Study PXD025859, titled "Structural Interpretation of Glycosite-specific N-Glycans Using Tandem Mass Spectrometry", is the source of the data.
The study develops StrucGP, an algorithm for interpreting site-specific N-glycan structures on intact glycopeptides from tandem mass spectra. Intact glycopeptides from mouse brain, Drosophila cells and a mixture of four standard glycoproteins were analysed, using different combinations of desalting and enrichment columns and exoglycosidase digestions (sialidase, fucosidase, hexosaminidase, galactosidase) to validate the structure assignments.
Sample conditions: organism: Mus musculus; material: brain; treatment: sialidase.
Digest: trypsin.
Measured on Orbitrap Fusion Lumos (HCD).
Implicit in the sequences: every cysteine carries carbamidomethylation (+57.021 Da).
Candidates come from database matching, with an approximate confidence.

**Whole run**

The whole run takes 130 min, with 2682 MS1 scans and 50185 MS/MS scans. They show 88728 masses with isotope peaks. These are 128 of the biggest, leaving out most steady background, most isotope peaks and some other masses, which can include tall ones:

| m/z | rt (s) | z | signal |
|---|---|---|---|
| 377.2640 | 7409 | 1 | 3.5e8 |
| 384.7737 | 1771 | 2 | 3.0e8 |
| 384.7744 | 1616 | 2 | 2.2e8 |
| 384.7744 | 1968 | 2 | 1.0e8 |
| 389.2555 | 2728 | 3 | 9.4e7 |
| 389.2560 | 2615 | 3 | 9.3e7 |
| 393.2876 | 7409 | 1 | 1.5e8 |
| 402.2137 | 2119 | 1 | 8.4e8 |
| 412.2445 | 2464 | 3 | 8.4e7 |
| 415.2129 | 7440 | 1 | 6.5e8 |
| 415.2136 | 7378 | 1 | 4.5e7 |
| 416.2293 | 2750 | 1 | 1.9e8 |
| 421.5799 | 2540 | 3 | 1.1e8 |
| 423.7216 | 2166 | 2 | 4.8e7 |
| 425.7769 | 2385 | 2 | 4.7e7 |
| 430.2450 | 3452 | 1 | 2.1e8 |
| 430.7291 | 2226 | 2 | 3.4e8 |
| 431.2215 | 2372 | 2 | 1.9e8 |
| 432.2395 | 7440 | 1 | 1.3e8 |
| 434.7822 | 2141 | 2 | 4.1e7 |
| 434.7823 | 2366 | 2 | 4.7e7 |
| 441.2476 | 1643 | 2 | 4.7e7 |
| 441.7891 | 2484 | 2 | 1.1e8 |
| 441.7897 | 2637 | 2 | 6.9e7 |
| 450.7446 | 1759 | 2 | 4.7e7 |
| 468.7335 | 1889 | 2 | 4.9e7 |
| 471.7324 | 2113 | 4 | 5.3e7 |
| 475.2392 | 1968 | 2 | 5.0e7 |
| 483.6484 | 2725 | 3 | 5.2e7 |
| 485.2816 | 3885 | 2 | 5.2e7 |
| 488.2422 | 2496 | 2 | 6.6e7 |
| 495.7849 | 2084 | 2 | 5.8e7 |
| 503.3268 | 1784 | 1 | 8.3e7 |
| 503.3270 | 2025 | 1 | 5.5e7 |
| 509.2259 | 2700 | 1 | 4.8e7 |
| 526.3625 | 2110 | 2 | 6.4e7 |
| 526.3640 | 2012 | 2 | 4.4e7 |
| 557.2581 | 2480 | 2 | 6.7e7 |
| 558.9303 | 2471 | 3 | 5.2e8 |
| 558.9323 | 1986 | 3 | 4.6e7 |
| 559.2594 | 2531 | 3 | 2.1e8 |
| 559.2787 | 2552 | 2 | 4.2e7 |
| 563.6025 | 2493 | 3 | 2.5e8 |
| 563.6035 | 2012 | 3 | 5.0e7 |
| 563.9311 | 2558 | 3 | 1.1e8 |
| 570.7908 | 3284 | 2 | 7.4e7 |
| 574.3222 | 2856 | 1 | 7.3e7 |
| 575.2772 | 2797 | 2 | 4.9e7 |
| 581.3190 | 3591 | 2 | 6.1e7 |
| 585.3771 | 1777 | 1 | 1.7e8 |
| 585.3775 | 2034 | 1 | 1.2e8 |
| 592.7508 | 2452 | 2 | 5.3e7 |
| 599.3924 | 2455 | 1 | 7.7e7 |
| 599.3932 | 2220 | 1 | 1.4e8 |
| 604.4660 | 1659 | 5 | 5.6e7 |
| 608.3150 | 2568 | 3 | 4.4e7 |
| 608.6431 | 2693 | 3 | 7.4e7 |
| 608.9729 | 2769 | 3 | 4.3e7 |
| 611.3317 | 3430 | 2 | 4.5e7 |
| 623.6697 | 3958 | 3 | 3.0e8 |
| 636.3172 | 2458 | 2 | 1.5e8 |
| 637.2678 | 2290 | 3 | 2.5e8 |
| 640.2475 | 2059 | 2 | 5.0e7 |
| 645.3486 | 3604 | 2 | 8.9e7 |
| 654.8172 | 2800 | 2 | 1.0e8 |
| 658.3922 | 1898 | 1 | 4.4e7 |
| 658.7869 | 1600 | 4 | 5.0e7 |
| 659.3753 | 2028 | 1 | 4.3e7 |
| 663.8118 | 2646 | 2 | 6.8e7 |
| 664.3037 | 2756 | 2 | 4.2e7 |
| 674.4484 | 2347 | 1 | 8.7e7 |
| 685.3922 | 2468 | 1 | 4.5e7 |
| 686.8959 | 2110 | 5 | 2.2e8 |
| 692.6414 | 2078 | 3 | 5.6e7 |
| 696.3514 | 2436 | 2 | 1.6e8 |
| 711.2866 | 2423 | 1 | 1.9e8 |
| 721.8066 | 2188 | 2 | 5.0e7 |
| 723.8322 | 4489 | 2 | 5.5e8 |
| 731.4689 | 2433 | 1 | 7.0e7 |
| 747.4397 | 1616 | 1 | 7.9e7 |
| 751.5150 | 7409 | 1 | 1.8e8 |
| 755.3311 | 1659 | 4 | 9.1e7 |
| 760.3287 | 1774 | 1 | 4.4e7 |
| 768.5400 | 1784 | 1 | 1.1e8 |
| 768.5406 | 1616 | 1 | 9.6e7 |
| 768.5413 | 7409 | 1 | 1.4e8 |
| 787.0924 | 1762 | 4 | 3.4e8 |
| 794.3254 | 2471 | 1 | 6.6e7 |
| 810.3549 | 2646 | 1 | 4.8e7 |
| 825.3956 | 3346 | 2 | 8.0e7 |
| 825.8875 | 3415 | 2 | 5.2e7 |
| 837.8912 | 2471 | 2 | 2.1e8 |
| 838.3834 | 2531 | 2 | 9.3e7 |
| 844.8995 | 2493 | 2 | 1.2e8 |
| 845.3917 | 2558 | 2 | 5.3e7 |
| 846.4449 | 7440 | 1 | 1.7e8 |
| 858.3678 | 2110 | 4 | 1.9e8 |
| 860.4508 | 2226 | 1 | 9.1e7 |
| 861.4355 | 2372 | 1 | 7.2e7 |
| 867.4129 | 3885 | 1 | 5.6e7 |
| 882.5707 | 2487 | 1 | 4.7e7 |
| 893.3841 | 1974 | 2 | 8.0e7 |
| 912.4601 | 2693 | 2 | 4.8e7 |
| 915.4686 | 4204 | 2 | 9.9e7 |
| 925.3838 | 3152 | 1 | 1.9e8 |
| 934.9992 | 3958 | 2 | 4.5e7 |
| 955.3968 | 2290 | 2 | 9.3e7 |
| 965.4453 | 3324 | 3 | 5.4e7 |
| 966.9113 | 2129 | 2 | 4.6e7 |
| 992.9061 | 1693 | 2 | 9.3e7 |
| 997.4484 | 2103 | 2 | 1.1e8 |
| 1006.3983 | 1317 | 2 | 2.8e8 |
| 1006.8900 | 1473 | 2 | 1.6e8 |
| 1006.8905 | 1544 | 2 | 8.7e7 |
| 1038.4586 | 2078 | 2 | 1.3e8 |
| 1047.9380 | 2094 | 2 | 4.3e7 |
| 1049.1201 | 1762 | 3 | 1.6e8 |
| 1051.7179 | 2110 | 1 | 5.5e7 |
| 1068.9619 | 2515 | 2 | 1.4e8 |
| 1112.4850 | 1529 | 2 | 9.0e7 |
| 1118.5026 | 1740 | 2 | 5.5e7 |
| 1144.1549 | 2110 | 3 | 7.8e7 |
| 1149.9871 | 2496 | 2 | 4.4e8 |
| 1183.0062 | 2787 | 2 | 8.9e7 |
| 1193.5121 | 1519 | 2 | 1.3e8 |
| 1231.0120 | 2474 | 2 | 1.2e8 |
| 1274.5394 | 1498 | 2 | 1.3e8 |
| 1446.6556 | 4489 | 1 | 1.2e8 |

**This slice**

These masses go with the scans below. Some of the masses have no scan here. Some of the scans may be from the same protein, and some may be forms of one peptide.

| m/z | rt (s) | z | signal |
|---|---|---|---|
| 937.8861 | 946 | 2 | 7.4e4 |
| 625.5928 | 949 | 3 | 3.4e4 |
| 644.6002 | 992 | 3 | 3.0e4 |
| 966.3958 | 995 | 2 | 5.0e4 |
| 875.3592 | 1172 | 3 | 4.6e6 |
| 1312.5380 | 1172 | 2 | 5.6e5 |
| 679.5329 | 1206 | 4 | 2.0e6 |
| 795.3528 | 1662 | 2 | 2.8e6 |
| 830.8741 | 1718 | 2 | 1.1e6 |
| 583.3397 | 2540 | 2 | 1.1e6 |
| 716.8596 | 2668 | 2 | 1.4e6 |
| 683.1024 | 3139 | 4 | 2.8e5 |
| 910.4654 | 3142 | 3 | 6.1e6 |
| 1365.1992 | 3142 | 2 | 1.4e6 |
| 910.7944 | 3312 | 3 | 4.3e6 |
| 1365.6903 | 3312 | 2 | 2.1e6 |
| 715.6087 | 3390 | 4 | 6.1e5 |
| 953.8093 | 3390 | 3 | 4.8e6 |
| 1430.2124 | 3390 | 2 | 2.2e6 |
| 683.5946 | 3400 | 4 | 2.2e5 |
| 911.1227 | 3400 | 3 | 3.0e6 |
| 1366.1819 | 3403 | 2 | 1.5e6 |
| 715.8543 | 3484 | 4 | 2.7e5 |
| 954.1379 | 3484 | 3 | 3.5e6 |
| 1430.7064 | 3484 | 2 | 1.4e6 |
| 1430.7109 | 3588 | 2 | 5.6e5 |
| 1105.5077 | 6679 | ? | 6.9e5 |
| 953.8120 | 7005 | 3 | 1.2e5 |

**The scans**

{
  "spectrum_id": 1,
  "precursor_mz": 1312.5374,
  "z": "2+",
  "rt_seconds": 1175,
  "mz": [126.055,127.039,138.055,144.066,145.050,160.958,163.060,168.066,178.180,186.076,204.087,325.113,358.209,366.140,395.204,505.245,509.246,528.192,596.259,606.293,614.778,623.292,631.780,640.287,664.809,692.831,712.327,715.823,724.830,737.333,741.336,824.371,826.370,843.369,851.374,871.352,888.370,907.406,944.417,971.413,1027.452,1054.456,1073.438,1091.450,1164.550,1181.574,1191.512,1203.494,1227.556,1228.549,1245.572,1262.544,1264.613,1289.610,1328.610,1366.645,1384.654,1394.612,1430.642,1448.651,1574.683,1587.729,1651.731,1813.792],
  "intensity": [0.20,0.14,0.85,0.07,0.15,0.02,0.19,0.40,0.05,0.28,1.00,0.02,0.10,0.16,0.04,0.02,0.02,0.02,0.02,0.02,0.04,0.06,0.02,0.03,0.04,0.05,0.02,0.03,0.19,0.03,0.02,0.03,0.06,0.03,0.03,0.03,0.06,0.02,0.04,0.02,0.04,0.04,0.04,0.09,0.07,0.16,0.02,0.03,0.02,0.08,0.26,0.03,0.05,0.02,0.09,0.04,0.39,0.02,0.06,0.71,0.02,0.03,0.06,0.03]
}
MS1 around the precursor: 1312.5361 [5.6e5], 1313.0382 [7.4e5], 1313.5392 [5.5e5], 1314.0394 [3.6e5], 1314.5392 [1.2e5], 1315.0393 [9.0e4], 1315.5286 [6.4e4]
Sequence: SVAHNMTM[Oxidation]PNK carrying about 1378 Da of N-glycan of unsettled composition
P(correct): 0.90
Source protein: Gamma-aminobutyric acid receptor subunit alpha-1 (Gabra1, P62812) (or a close relative)
What each peak is:
- 358.209: y3
- 505.245: y4
- 606.293: y5
- 737.333: y6
- 851.374: y7
- 395.204: b4
- 509.246: b5
- 640.287: b6
- 741.336: b7
- 888.370: b8
- 971.413: y8-NH3
- 824.371: b8-CH4SO
- 871.352: b8-NH3
- 138.055: ox HexNAc fragment
- 144.066: ox HexNAc fragment
- 168.066: ox HexNAc-2H2O
- 186.076: ox HexNAc-H2O
- 204.087: ox HexNAc
- 366.140: ox HexHexNAc
- 528.192: ox Hex2HexNAc
- 623.292: Y0(2+)
- 724.830: Y1(2+)
- 826.370: Y2(2+)
- 1245.572: Y0
- 1448.651: Y1
- 1651.731: Y2
- 1813.792: Y3

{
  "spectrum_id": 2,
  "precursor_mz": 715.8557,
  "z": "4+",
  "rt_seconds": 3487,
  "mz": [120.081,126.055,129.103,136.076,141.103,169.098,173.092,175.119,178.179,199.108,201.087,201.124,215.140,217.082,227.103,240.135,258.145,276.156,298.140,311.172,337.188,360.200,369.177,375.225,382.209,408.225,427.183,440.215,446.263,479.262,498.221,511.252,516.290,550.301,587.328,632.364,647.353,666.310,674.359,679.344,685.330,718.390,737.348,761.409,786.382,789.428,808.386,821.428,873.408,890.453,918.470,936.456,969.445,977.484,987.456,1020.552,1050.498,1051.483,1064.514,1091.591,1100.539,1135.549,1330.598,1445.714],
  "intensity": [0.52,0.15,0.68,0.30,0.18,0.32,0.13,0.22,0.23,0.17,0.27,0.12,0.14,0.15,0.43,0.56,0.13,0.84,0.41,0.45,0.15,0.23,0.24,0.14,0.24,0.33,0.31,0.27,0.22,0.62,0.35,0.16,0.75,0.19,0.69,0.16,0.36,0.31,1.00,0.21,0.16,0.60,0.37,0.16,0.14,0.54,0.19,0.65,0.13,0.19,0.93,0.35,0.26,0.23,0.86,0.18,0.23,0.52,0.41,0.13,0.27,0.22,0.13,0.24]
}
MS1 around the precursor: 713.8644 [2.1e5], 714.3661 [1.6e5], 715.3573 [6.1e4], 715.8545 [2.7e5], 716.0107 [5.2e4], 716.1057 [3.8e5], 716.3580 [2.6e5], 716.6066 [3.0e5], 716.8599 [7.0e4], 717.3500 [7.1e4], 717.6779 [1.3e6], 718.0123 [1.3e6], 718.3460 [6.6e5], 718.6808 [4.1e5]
Sequence: APAPAAPAAAEPQ[Deamidated]AEAPAAAASSEQ[Deamidated]SVAVKE
P(correct): 0.55
Could also be: APAPAAPAAAEPQAEAPAAAASSEQ[Deamidated]SVAVKE with an M+1 precursor (confidence 0.35)
Source protein: Brain acid soluble protein 1 (Basp1, Q91XV3)
What each peak is for the leading candidate:
- 276.156: y2
- 375.225: y3
- 446.263: y4
- 632.364: y6
- 761.409: y7
- 890.453: y8
- 977.484: y9
- 1064.514: y10
- 1135.549: y11
- 1445.714: y15
- 169.098: b2
- 240.135: b3
- 337.188: b4
- 408.225: b5
- 479.262: b6
- 647.353: b8
- 718.390: b9
- 789.428: b10
- 918.470: b11
- 258.145: y2-H2O
- 141.103: a2
- 298.140: int(AEP)
- 311.172: int(APAA)
- 369.177: int(AAEP)
- 382.209: int(PAAAA)
- 427.183: int(AEPQ[Deamidated])
- 440.215: int(PAAAE)
- 498.221: int(PQ[Deamidated]AEA)

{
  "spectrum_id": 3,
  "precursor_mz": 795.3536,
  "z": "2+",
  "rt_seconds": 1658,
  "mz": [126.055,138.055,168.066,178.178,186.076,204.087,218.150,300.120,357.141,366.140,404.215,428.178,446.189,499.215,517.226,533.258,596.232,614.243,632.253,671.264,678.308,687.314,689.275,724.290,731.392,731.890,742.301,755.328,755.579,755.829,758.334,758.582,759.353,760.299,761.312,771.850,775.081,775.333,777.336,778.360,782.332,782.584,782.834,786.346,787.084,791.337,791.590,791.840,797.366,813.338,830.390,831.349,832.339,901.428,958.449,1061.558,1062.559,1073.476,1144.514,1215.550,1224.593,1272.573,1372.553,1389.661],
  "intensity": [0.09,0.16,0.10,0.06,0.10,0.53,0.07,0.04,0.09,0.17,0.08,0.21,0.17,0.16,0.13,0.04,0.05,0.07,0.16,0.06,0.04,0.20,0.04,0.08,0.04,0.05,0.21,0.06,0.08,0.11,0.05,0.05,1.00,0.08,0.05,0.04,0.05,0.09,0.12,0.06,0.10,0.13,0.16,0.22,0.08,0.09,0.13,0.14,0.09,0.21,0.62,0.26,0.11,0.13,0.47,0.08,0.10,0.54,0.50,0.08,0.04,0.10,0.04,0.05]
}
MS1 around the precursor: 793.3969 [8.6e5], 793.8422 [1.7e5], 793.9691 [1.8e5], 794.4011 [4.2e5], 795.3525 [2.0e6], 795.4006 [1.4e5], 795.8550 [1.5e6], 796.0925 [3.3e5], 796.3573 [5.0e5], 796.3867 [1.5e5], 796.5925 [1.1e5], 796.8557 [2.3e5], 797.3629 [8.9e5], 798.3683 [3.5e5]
Sequence: ESTGAADGAAPEEGEAK
P(correct): 0.99
Source protein: Brain acid soluble protein 1 (Basp1, Q91XV3)
What each peak is:
- 218.150: y2
- 404.215: y4
- 533.258: y5
- 759.353: y7
- 830.390: y8
- 901.428: y9
- 958.449: y10
- 1073.476: y11
- 1144.514: y12
- 1215.550: y13
- 1272.573: y14
- 687.314: y15(2+)
- 446.189: b5
- 517.226: b6
- 632.253: b7
- 689.275: b8
- 831.349: b10
- 1372.553: b15
- 678.308: y15-H2O(2+)
- 300.120: b3-H2O
- 357.141: b4-H2O
- 428.178: b5-H2O
- 499.215: b6-H2O
- 614.243: b7-H2O
- 671.264: b8-H2O
- 742.301: b9-H2O
- 813.338: b10-H2O
- 786.346: p-H2O(2+)

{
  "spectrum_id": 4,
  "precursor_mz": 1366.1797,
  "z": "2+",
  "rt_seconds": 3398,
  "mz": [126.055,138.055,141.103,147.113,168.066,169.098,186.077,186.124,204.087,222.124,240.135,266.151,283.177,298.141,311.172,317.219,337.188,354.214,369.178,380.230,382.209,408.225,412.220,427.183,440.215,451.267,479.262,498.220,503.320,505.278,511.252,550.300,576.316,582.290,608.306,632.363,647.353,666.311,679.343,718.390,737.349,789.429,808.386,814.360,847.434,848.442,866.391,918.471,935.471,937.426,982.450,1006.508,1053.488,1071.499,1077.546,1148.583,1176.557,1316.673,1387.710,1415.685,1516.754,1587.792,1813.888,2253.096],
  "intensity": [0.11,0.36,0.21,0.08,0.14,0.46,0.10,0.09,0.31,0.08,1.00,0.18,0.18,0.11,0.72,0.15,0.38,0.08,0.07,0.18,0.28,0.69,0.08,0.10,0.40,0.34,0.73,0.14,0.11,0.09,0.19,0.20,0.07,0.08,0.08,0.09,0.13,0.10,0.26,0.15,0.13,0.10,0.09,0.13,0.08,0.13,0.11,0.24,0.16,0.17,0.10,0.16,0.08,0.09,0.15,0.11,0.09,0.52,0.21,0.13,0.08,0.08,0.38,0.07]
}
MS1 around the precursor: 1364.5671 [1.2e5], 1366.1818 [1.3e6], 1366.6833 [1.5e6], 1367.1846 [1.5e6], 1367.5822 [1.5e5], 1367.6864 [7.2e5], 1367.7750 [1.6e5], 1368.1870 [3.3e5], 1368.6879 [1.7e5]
Sequence: APAPAAPAAAEPQ[Deamidated]AEAPAAAASSEQ[Deamidated]SVAVK
P(correct): 0.98
Source protein: Brain acid soluble protein 1 (Basp1, Q91XV3)
What each peak is:
- 147.113: y1
- 317.219: y3
- 503.320: y5
- 632.363: y6
- 848.442: y8
- 935.471: y9
- 1006.508: y10
- 1077.546: y11
- 1148.583: y12
- 1316.673: y14
- 1387.710: y15
- 1516.754: y16
- 1587.792: y17
- 1813.888: y19
- 2253.096: y24
- 169.098: b2
- 240.135: b3
- 337.188: b4
- 408.225: b5
- 479.262: b6
- 576.316: b7
- 647.353: b8
- 718.390: b9
- 789.429: b10
- 918.471: b11
- 1415.685: b16
- 222.124: b3-H2O
- 141.103: a2
- 380.230: a5
- 451.267: a6
- 266.151: int(PAP)
- 298.141: int(AEP)
- 311.172: int(APAA)
- 369.178: int(AAEP)
- 382.209: int(PAAAA)
- 427.183: int(AEPQ[Deamidated])
- 440.215: int(PAAAE)
- 498.220: int(PQ[Deamidated]AEA)
- 505.278: int(PAPAAP)

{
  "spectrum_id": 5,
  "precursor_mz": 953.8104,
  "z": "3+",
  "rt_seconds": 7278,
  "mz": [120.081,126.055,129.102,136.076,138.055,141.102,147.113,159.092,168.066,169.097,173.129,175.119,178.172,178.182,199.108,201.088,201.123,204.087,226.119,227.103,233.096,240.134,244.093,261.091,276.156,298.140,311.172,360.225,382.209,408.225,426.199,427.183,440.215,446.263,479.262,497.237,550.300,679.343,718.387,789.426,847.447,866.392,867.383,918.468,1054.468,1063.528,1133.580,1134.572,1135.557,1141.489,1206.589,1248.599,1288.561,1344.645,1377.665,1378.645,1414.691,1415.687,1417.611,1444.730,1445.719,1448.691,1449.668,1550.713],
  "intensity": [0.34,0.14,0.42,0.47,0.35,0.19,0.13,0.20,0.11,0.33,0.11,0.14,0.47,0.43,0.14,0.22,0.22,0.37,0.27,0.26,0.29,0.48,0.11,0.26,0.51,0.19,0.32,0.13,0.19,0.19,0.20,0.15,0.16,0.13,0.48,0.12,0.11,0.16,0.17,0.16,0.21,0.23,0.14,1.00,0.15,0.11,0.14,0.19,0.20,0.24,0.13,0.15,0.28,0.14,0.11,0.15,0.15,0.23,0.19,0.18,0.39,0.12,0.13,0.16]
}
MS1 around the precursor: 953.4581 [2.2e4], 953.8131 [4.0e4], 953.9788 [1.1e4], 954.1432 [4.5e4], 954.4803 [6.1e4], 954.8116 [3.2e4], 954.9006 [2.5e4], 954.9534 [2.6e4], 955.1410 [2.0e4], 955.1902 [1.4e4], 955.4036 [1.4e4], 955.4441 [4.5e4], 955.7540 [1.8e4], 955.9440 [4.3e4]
Against scan 4, the neutral mass is about 128.06 Da heavier. Recurring here: scan 4's b2, b3, b5, b6, b9, b10, b11 and b16. Shifted by that mass: that scan's y9 to 1063.528 (y10 here), y10 to 1134.572 (y11 here), y14 to 1444.730 (y15 here).
Sequence: APAPAAPAAAEPQ[Deamidated]AEAPAAAASSEQSVAVKE
P(correct): 0.55
Could also be: APAPAAPAAAEPQAEAPAAAASSEQ[Deamidated]SVAVKE (confidence 0.10)
Source protein: Brain acid soluble protein 1 (Basp1, Q91XV3), if the peptide is right
What each peak is for the leading candidate:
- 276.156: y2
- 446.263: y4
- 1063.528: y10
- 1134.572: y11
- 1444.730: y15
- 169.097: b2
- 240.134: b3
- 408.225: b5
- 479.262: b6
- 718.387: b9
- 789.426: b10
- 918.468: b11
- 1344.645: b15
- 1415.687: b16
- 141.102: a2
- 298.140: int(AEP)
- 311.172: int(APAA)
- 382.209: int(PAAAA)
- 427.183: int(AEPQ[Deamidated])
- 440.215: int(PAAAE)

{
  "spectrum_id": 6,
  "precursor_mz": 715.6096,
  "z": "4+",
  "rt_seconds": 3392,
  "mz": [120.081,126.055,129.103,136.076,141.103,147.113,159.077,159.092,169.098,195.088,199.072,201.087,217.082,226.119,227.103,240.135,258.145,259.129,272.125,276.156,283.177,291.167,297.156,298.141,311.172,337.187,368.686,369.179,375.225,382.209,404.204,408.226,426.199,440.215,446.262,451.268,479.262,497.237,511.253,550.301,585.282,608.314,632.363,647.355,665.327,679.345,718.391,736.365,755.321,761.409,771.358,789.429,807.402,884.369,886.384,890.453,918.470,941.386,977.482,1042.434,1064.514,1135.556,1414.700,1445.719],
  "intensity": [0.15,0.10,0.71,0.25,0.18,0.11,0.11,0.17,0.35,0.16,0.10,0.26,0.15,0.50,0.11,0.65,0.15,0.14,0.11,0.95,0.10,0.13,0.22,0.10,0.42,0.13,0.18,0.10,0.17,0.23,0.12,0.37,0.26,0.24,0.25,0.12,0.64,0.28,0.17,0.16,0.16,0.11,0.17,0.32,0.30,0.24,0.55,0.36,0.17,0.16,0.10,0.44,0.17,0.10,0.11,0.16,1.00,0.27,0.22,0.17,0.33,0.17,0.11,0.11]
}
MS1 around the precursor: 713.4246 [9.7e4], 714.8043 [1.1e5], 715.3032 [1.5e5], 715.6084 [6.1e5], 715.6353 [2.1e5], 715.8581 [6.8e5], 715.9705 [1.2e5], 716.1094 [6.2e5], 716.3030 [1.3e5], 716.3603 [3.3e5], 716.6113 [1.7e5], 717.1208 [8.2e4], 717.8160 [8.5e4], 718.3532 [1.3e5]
Against scan 4, the neutral mass is about 128.06 Da heavier. The peaks in common include scan 4's b3, b4, b5, b6, b8, b9, b10 and b11.
Sequence: APAPAAPAAAEPQAEAPAAAASSEQ[Deamidated]SVAVKE
P(correct): 0.99
Source protein: Brain acid soluble protein 1 (Basp1, Q91XV3)
What each peak is:
- 276.156: y2
- 375.225: y3
- 446.262: y4
- 632.363: y6
- 761.409: y7
- 890.453: y8
- 977.482: y9
- 1064.514: y10
- 1135.556: y11
- 1445.719: y15
- 169.098: b2
- 240.135: b3
- 337.187: b4
- 408.226: b5
- 479.262: b6
- 647.355: b8
- 718.391: b9
- 789.429: b10
- 918.470: b11
- 1414.700: b16
- 258.145: y2-H2O
- 259.129: y2-NH3
- 141.103: a2
- 451.268: a6
- 159.077: int(AS)
- 199.072: int(SE-H2O)
- 201.087: int(AE)
- 217.082: int(SE)
- 226.119: int(PQ)
- 227.103: int(EP)
- 272.125: int(AAE)
- 297.156: int(PQA)
- 298.141: int(AEP)
- 311.172: int(APAA)
- 369.179: int(AAEP)
- 382.209: int(PAAAA)
- 426.199: int(AEPQ)
- 440.215: int(PAAAE)
- 497.237: int(PQAEA)

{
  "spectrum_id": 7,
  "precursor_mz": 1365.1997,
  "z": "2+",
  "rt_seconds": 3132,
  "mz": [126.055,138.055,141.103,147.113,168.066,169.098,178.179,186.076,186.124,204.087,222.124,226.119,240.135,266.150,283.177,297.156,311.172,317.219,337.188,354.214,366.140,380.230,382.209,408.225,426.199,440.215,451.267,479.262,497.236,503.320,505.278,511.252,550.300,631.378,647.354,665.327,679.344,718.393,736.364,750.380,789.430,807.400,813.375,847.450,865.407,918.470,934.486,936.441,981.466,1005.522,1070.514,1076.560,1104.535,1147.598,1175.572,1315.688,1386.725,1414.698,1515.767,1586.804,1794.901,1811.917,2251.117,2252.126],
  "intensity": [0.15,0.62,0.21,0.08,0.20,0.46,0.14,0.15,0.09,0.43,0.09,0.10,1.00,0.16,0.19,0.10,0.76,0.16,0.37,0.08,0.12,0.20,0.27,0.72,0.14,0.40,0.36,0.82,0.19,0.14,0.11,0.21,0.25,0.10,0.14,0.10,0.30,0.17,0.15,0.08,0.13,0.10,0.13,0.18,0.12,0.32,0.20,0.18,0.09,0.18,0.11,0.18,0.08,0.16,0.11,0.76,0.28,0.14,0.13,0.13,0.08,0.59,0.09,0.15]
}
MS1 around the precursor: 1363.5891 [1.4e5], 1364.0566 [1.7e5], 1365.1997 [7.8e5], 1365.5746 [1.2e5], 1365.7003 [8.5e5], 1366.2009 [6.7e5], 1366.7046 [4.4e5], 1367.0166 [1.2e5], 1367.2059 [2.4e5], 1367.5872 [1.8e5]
Compared with scan 4, the neutral mass is about 1.96 Da lighter. Recurring here: that scan's b6, b8, b9, b10, b11, y1, y3 and y5. Moved by the same mass: scan 4's y19 to 1811.917, y24 to 2251.117.
Sequence: APAPAAPAAAEPQAEAPAAAASSEQSVAVK
P(correct): 0.99
Source protein: Brain acid soluble protein 1 (Basp1, Q91XV3)
What each peak is:
- 147.113: y1
- 317.219: y3
- 503.320: y5
- 631.378: y6
- 847.450: y8
- 934.486: y9
- 1005.522: y10
- 1076.560: y11
- 1147.598: y12
- 1315.688: y14
- 1386.725: y15
- 1515.767: y16
- 1586.804: y17
- 1811.917: y19
- 2251.117: y24
- 169.098: b2
- 240.135: b3
- 337.188: b4
- 408.225: b5
- 479.262: b6
- 647.354: b8
- 718.393: b9
- 789.430: b10
- 918.470: b11
- 1414.698: b16
- 1794.901: y19-NH3
- 222.124: b3-H2O
- 141.103: a2
- 380.230: a5
- 451.267: a6
- 226.119: int(PQ)
- 266.150: int(PAP)
- 297.156: int(PQA)
- 311.172: int(APAA)
- 382.209: int(PAAAA)
- 426.199: int(AEPQ)
- 440.215: int(PAAAE)
- 497.236: int(PQAEA)
- 505.278: int(PAPAAP)
- 2252.126: y24 M+1

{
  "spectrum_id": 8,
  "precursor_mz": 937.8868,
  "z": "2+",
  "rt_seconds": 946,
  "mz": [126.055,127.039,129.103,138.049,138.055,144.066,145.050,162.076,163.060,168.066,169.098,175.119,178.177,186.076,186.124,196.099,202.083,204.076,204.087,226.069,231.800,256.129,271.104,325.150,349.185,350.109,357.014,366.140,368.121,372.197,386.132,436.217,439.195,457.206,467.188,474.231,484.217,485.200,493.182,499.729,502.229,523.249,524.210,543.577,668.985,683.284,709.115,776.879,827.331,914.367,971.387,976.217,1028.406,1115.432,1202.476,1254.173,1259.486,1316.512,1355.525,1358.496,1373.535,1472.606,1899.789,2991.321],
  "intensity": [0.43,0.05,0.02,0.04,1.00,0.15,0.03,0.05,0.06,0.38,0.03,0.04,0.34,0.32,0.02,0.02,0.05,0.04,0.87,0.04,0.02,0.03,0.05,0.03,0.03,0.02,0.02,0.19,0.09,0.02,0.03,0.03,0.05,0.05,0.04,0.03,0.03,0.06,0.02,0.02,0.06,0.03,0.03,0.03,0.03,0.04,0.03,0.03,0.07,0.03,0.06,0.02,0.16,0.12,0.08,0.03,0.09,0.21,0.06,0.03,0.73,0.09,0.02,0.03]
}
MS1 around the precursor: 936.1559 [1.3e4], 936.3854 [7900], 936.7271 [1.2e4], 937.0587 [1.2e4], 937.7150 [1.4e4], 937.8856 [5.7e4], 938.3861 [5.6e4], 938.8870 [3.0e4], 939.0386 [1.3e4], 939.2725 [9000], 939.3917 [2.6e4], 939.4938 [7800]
Sequence: GGSSNVGGGSSGGSGSCSSSSR
P(correct): 0.99
Source protein: RNA-binding protein Raly (Raly, Q64012)
What each peak is:
- 175.119: y1
- 349.185: y3
- 436.217: y4
- 523.249: y5
- 683.284: y6
- 827.331: y8
- 914.367: y9
- 971.387: y10
- 1028.406: y11
- 1115.432: y12
- 1202.476: y13
- 1259.486: y14
- 1316.512: y15
- 1373.535: y16
- 1472.606: y17
- 202.083: b3
- 502.229: b6
- 1355.525: y16-H2O
- 271.104: b4-H2O
- 386.132: b5-NH3
- 484.217: b6-H2O
- 485.200: b6-NH3
- 474.231: a6

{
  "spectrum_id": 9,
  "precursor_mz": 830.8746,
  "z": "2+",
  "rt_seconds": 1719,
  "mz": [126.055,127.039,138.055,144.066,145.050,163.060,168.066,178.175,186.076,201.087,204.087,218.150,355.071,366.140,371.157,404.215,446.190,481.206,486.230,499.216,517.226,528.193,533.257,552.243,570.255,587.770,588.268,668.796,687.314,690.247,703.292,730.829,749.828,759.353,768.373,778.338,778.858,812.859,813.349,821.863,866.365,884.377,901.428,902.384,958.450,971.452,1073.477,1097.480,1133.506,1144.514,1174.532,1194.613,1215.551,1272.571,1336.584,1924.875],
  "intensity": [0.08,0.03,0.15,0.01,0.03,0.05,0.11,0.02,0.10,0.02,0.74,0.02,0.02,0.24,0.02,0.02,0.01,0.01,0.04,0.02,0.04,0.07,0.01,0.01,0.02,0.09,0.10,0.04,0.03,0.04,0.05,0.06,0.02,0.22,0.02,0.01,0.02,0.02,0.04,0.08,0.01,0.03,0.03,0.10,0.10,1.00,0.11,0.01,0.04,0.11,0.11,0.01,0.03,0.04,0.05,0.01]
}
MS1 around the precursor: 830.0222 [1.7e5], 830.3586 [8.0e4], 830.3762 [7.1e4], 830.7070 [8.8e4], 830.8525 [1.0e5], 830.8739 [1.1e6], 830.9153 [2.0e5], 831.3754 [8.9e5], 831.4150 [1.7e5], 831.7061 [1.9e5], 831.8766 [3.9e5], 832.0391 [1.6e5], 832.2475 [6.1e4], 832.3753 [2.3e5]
Relative to scan 3, the neutral mass is about 71.04 Da heavier. Shared peaks include that scan's y7, y9, y10, y11, y12, y13, y14 and y15(2+). Shifted by that mass: scan 3's b5 to 517.226 (b6 here), b6 to 588.268 (b7 here), b7 to 703.292 (b8 here), b10 to 902.384 (b11 here).
Sequence: AESTGAADGAAPEEGEAK
P(correct): 0.99
Source protein: Brain acid soluble protein 1 (Basp1, Q91XV3)
What each peak is:
- 218.150: y2
- 404.215: y4
- 533.257: y5
- 759.353: y7
- 901.428: y9
- 958.450: y10
- 1073.477: y11
- 1144.514: y12
- 1215.551: y13
- 1272.571: y14
- 687.314: y15(2+)
- 730.829: y16(2+)
- 201.087: b2
- 446.190: b5
- 517.226: b6
- 588.268: b7
- 703.292: b8
- 902.384: b11
- 371.157: b4-H2O
- 499.216: b6-H2O
- 570.255: b7-H2O
- 884.377: b11-H2O
- 821.863: p-H2O(2+)

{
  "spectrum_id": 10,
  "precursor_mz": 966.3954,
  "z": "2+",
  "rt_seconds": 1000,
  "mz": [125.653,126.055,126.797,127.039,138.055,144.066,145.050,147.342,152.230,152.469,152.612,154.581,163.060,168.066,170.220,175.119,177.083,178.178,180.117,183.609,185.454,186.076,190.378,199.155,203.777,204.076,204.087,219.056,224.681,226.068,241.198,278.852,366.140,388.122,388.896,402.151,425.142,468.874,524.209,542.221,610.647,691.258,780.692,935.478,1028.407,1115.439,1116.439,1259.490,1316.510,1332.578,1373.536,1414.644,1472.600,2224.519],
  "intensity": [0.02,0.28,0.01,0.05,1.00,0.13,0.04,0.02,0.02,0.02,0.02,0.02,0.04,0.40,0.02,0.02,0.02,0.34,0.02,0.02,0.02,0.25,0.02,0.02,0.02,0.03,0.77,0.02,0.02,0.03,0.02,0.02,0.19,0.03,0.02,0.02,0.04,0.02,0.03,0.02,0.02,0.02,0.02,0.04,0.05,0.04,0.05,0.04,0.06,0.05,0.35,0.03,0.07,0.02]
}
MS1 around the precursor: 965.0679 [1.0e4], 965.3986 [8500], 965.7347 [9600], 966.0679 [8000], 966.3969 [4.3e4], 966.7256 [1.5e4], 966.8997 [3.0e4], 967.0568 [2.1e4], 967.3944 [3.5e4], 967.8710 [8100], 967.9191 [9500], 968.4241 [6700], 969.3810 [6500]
Compared with scan 8, this peptide measures about 57.02 Da heavier. The peaks in common include that scan's y1, y11, y12, y14, y15, y16 and y17.
Sequence: GGGSSNVGGGSSGGSGSCSSSSR
P(correct): 0.90
Source protein: RNA-binding protein Raly (Raly, Q64012)
What each peak is:
- 175.119: y1
- 1028.407: y11
- 1115.439: y12
- 1259.490: y14
- 1316.510: y15
- 1373.536: y16
- 1472.600: y17
- 542.221: b7-NH3
- 1116.439: y12 M+1

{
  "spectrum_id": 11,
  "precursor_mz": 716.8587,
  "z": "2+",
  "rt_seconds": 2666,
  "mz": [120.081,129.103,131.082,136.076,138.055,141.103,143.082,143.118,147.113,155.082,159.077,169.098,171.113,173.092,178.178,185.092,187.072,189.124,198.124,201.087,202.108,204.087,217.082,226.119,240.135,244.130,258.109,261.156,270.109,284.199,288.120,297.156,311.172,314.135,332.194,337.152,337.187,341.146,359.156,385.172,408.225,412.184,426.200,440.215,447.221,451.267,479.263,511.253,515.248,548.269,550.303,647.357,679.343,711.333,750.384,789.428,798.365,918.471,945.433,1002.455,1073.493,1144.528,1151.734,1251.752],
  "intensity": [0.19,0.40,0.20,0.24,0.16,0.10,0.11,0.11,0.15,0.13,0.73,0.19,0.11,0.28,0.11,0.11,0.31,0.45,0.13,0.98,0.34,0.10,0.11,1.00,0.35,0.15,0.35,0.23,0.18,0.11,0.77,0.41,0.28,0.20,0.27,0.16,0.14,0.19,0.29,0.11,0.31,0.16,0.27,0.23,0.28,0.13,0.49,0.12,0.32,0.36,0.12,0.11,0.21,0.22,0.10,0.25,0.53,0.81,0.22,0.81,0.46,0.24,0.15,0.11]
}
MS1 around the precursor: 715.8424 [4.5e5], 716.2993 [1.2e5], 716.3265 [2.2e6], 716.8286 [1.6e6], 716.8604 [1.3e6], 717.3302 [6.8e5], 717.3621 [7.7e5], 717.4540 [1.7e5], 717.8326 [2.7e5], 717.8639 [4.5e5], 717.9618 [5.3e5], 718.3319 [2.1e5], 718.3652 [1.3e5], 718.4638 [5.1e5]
Against scan 7, this peptide measures about 1296.68 Da lighter. Shared peaks include scan 7's b2, b3, b4, b5, b6, b8, b10 and b11. Moved by the same mass: scan 7's y19 to 515.248 (y5 here).
Sequence: APAPAAPAAAEPQAEA
P(correct): 0.99
Source protein: Brain acid soluble protein 1 (Basp1, Q91XV3)
What each peak is:
- 515.248: y5
- 169.098: b2
- 240.135: b3
- 337.187: b4
- 408.225: b5
- 479.263: b6
- 647.357: b8
- 789.428: b10
- 918.471: b11
- 201.087: y2-H2O
- 141.103: a2
- 451.267: a6
- 297.156: int(PQA)
- 311.172: int(APAA)
- 426.200: int(AEPQ)
- 440.215: int(PAAAE)

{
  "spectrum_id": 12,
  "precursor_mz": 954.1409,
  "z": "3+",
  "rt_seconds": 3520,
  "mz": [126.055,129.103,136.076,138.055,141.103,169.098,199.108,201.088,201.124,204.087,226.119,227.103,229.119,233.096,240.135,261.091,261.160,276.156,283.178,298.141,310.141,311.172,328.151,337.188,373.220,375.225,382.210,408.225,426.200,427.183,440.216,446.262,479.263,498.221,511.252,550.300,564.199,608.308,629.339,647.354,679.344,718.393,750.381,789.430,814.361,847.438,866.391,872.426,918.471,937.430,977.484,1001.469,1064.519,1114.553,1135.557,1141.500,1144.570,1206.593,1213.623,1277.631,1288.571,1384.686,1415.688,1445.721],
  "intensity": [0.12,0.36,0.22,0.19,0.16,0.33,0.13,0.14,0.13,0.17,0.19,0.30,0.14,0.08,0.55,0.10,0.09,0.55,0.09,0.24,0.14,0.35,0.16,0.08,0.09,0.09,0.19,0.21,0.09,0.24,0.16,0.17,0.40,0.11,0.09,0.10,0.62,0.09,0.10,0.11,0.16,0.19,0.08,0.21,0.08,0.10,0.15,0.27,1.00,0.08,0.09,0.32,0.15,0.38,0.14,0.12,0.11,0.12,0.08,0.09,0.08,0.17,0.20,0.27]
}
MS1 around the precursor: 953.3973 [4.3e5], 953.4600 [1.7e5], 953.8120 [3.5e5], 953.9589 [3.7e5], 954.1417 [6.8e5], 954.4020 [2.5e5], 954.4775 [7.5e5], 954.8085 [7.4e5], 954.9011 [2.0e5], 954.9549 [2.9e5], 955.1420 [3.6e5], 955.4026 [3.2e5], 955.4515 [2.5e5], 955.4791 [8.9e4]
Compared with scan 6, this peptide measures about 0.99 Da heavier. The peaks in common include scan 6's b11, y2, y3, y4, y9, y10, y11 and y15. Moved by the same mass: that scan's b16 to 1415.688.
Sequence: APAPAAPAAAEPQ[Deamidated]AEAPAAAASSEQ[Deamidated]SVAVKE
P(correct): 0.95
Source protein: Brain acid soluble protein 1 (Basp1, Q91XV3)
What each peak is:
- 276.156: y2
- 375.225: y3
- 446.262: y4
- 977.484: y9
- 1064.519: y10
- 1135.557: y11
- 1206.593: y12
- 1277.631: y13
- 1445.721: y15
- 169.098: b2
- 240.135: b3
- 337.188: b4
- 408.225: b5
- 479.263: b6
- 647.354: b8
- 718.393: b9
- 789.430: b10
- 918.471: b11
- 1144.570: b13
- 1415.688: b16
- 629.339: b8-H2O
- 141.103: a2
- 199.108: int(EP-CO)
- 201.088: int(AE)
- 227.103: int(EP)
- 298.141: int(AEP)
- 311.172: int(APAA)
- 382.210: int(PAAAA)
- 427.183: int(AEPQ[Deamidated])
- 440.216: int(PAAAE)
- 498.221: int(PQ[Deamidated]AEA)

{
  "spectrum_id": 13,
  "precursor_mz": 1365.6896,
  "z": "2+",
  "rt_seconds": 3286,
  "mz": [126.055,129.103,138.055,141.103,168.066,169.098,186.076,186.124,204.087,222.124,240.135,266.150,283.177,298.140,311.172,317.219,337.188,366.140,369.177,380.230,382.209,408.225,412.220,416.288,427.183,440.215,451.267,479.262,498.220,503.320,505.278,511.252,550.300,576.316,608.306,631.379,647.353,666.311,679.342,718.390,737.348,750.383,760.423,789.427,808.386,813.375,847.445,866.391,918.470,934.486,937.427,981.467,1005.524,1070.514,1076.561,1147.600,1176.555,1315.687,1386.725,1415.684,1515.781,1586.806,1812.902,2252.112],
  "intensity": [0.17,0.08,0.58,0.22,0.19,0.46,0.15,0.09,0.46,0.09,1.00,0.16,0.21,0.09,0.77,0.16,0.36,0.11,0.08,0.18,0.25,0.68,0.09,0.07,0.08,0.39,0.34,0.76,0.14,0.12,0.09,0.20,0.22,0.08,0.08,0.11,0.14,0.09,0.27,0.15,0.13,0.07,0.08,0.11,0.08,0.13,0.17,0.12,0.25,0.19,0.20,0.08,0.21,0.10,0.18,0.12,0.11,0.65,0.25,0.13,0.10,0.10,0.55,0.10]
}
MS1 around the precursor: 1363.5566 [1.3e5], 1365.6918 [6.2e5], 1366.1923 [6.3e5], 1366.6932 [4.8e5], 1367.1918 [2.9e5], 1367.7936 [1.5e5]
Compared with scan 4, the neutral mass is about 0.98 Da lighter. Shared peaks include scan 4's b7, b8, b9, b10, b11, b16, y3 and y5. Moved by the same mass: scan 4's y6 to 631.379, y9 to 934.486, y10 to 1005.524, y11 to 1076.561, y12 to 1147.600.
Sequence: APAPAAPAAAEPQ[Deamidated]AEAPAAAASSEQSVAVK
P(correct): 0.98
Source protein: Brain acid soluble protein 1 (Basp1, Q91XV3)
What each peak is:
- 317.219: y3
- 416.288: y4
- 503.320: y5
- 631.379: y6
- 760.423: y7
- 934.486: y9
- 1005.524: y10
- 1076.561: y11
- 1147.600: y12
- 1315.687: y14
- 1386.725: y15
- 1515.781: y16
- 1586.806: y17
- 1812.902: y19
- 2252.112: y24
- 169.098: b2
- 240.135: b3
- 337.188: b4
- 408.225: b5
- 479.262: b6
- 576.316: b7
- 647.353: b8
- 718.390: b9
- 789.427: b10
- 918.470: b11
- 1415.684: b16
- 129.103: y1-H2O
- 222.124: b3-H2O
- 141.103: a2
- 380.230: a5
- 451.267: a6
- 266.150: int(PAP)
- 298.140: int(AEP)
- 311.172: int(APAA)
- 369.177: int(AAEP)
- 382.209: int(PAAAA)
- 427.183: int(AEPQ[Deamidated])
- 440.215: int(PAAAE)
- 498.220: int(PQ[Deamidated]AEA)
- 505.278: int(PAPAAP)

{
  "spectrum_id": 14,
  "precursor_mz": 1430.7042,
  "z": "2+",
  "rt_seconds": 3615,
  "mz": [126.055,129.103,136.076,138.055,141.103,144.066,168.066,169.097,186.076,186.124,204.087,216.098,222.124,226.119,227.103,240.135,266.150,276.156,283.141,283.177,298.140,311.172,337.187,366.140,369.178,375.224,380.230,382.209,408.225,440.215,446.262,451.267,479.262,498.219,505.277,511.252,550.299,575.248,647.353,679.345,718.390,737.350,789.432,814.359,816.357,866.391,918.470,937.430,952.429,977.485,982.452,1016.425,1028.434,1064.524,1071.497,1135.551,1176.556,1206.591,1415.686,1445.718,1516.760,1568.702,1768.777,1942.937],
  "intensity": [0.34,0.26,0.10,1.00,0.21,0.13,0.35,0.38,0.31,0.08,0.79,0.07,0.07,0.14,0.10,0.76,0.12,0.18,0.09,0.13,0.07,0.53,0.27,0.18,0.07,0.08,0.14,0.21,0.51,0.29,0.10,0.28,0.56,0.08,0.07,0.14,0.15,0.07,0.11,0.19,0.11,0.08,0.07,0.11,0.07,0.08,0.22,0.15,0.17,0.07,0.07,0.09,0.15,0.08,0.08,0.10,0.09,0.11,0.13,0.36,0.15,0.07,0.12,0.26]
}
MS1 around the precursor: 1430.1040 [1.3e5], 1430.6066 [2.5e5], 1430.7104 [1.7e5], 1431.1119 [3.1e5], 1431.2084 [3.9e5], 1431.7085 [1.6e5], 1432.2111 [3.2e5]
Same neutral mass as scan 12, at another charge, but 2 min later. Recurring here: that scan's b16, y2, y3, y4, y9, y11, y12 and y15.
Sequence: APAPAAPAAAEPQ[Deamidated]AEAPAAAASSEQ[Deamidated]SVAVKE
P(correct): 0.95
Source protein: Brain acid soluble protein 1 (Basp1, Q91XV3)
What each peak is:
- 276.156: y2
- 375.224: y3
- 446.262: y4
- 977.485: y9
- 1135.551: y11
- 1206.591: y12
- 1445.718: y15
- 1516.760: y16
- 1942.937: y20
- 169.097: b2
- 240.135: b3
- 337.187: b4
- 408.225: b5
- 479.262: b6
- 647.353: b8
- 718.390: b9
- 789.432: b10
- 918.470: b11
- 1415.686: b16
- 222.124: b3-H2O
- 141.103: a2
- 380.230: a5
- 451.267: a6
- 266.150: int(PAP)
- 298.140: int(AEP)
- 311.172: int(APAA)
- 369.178: int(AAEP)
- 382.209: int(PAAAA)
- 440.215: int(PAAAE)
- 498.219: int(PQ[Deamidated]AEA)
- 505.277: int(PAPAAP)

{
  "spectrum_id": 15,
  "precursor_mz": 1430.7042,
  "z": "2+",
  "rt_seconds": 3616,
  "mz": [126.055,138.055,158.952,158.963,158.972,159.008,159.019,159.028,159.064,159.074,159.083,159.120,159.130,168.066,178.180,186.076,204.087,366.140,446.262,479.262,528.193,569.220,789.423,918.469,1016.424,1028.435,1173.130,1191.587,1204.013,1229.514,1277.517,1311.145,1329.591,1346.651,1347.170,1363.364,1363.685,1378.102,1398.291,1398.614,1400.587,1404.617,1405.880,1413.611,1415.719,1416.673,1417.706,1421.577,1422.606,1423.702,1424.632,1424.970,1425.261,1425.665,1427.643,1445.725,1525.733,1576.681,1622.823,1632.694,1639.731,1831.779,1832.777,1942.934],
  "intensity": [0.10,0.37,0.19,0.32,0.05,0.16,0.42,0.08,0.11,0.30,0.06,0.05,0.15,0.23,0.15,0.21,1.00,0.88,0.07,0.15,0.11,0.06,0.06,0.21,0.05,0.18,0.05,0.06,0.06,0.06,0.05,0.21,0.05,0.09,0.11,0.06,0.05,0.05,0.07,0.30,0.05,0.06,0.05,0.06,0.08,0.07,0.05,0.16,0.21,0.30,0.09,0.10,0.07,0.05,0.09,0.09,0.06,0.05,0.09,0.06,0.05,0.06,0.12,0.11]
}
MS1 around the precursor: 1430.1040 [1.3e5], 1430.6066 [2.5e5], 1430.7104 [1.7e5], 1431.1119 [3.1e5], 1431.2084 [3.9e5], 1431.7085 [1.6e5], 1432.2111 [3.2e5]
The same precursor as scan 14 and at about the same time. Shared peaks include that scan's b6, b10, b11, y4, y15 and y20.
Sequence: APAPAAPAAAEPQ[Deamidated]AEAPAAAASSEQ[Deamidated]SVAVKE
P(correct): 0.55
Source protein: Brain acid soluble protein 1 (Basp1, Q91XV3), if the peptide is right
What each peak is:
- 446.262: y4
- 1445.725: y15
- 1942.934: y20
- 1191.587: y25(2+)
- 1311.145: y28(2+)
- 1346.651: y29(2+)
- 479.262: b6
- 789.423: b10
- 918.469: b11

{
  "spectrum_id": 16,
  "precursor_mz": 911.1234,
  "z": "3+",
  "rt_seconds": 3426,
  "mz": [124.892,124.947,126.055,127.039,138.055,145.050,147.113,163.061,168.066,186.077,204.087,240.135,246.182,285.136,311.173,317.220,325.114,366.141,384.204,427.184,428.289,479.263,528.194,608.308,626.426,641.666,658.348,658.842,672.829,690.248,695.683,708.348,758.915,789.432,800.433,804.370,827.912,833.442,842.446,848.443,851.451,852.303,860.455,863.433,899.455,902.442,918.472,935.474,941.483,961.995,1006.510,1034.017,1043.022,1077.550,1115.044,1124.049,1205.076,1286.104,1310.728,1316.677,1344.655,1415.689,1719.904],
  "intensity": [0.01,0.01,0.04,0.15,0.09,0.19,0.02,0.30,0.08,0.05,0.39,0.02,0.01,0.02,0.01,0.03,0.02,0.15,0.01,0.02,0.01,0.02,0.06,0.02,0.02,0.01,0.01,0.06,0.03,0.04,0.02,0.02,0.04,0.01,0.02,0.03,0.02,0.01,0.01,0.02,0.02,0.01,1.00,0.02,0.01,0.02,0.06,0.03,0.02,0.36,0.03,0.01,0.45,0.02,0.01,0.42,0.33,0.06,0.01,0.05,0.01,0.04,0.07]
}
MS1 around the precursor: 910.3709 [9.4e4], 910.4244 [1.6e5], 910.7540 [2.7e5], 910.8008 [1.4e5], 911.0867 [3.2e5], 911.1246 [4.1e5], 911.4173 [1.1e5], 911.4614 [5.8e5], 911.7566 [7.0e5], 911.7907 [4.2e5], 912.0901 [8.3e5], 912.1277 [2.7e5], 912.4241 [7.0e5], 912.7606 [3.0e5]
Same neutral mass as scan 4, in a different charge state and at about the same time. Shared peaks include that scan's b16, y1, y3, y8, y9, y10, y11 and y14.
Sequence: APAPAAPAAAEPQ[Deamidated]AEAPAAAASSEQ[Deamidated]SVAVK
P(correct): 0.85
Source protein: Brain acid soluble protein 1 (Basp1, Q91XV3)
What each peak is:
- 147.113: y1
- 246.182: y2
- 317.220: y3
- 848.443: y8
- 935.474: y9
- 1006.510: y10
- 1077.550: y11
- 1316.677: y14
- 658.842: y14(2+)
- 240.135: b3
- 479.263: b6
- 789.432: b10
- 918.472: b11
- 1344.655: b15
- 1415.689: b16

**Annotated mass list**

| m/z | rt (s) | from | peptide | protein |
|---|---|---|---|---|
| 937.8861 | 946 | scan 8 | GGSSNVGGGSSGGSGSCSSSSR | Raly |
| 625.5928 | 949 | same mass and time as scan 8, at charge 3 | GGSSNVGGGSSGGSGSCSSSSR | Raly |
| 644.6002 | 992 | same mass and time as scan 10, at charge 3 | GGGSSNVGGGSSGGSGSCSSSSR | Raly |
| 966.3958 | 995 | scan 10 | GGGSSNVGGGSSGGSGSCSSSSR | Raly |
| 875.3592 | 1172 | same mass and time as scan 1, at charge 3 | SVAHNMTM[Oxidation]PNK carrying about 1378 Da of N-glycan of unsettled composition | Gabra1 (or a close relative) |
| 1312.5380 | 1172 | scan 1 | SVAHNMTM[Oxidation]PNK carrying about 1378 Da of N-glycan of unsettled composition | Gabra1 (or a close relative) |
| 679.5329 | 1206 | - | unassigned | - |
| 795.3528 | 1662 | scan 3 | ESTGAADGAAPEEGEAK | Basp1 |
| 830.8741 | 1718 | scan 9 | AESTGAADGAAPEEGEAK | Basp1 |
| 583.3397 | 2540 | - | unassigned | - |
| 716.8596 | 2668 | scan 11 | APAPAAPAAAEPQAEA | Basp1 |
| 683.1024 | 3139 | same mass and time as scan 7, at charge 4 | APAPAAPAAAEPQAEAPAAAASSEQSVAVK | Basp1 |
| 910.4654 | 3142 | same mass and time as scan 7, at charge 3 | APAPAAPAAAEPQAEAPAAAASSEQSVAVK | Basp1 |
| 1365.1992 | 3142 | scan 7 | APAPAAPAAAEPQAEAPAAAASSEQSVAVK | Basp1 |
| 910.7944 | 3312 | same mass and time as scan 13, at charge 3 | APAPAAPAAAEPQ[Deamidated]AEAPAAAASSEQSVAVK | Basp1 |
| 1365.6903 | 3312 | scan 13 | APAPAAPAAAEPQ[Deamidated]AEAPAAAASSEQSVAVK | Basp1 |
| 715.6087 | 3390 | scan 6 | APAPAAPAAAEPQAEAPAAAASSEQ[Deamidated]SVAVKE | Basp1 |
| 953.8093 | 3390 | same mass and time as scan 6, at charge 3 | APAPAAPAAAEPQAEAPAAAASSEQ[Deamidated]SVAVKE | Basp1 |
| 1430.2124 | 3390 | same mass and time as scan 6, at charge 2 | APAPAAPAAAEPQAEAPAAAASSEQ[Deamidated]SVAVKE | Basp1 |
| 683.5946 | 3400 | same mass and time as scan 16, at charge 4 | APAPAAPAAAEPQ[Deamidated]AEAPAAAASSEQ[Deamidated]SVAVK | Basp1 |
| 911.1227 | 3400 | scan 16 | APAPAAPAAAEPQ[Deamidated]AEAPAAAASSEQ[Deamidated]SVAVK | Basp1 |
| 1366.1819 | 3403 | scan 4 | APAPAAPAAAEPQ[Deamidated]AEAPAAAASSEQ[Deamidated]SVAVK | Basp1 |
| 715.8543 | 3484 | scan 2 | APAPAAPAAAEPQ[Deamidated]AEAPAAAASSEQ[Deamidated]SVAVKE (uncertain) | Basp1 |
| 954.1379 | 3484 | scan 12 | APAPAAPAAAEPQ[Deamidated]AEAPAAAASSEQ[Deamidated]SVAVKE | Basp1 |
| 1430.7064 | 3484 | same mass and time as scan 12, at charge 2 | APAPAAPAAAEPQ[Deamidated]AEAPAAAASSEQ[Deamidated]SVAVKE | Basp1 |
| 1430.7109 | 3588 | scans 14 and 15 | APAPAAPAAAEPQ[Deamidated]AEAPAAAASSEQ[Deamidated]SVAVKE | Basp1 |
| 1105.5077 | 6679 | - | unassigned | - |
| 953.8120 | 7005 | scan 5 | APAPAAPAAAEPQ[Deamidated]AEAPAAAASSEQSVAVKE (uncertain) | Basp1, if the peptide is right |

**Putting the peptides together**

- Scans 2, 3, 4, 6, 7, 9, 11, 12, 13, 14 and 16: 5 peptides of Brain acid soluble protein 1 (Basp1, Q91XV3). These scans cover residues 129-146 and 196-226 of its 226 residues. Scans 5 and 15 may belong here too.
- Scans 8 and 10: 2 peptides of RNA-binding protein Raly (Raly, Q64012). These scans cover residues 238-260 of its 312 residues.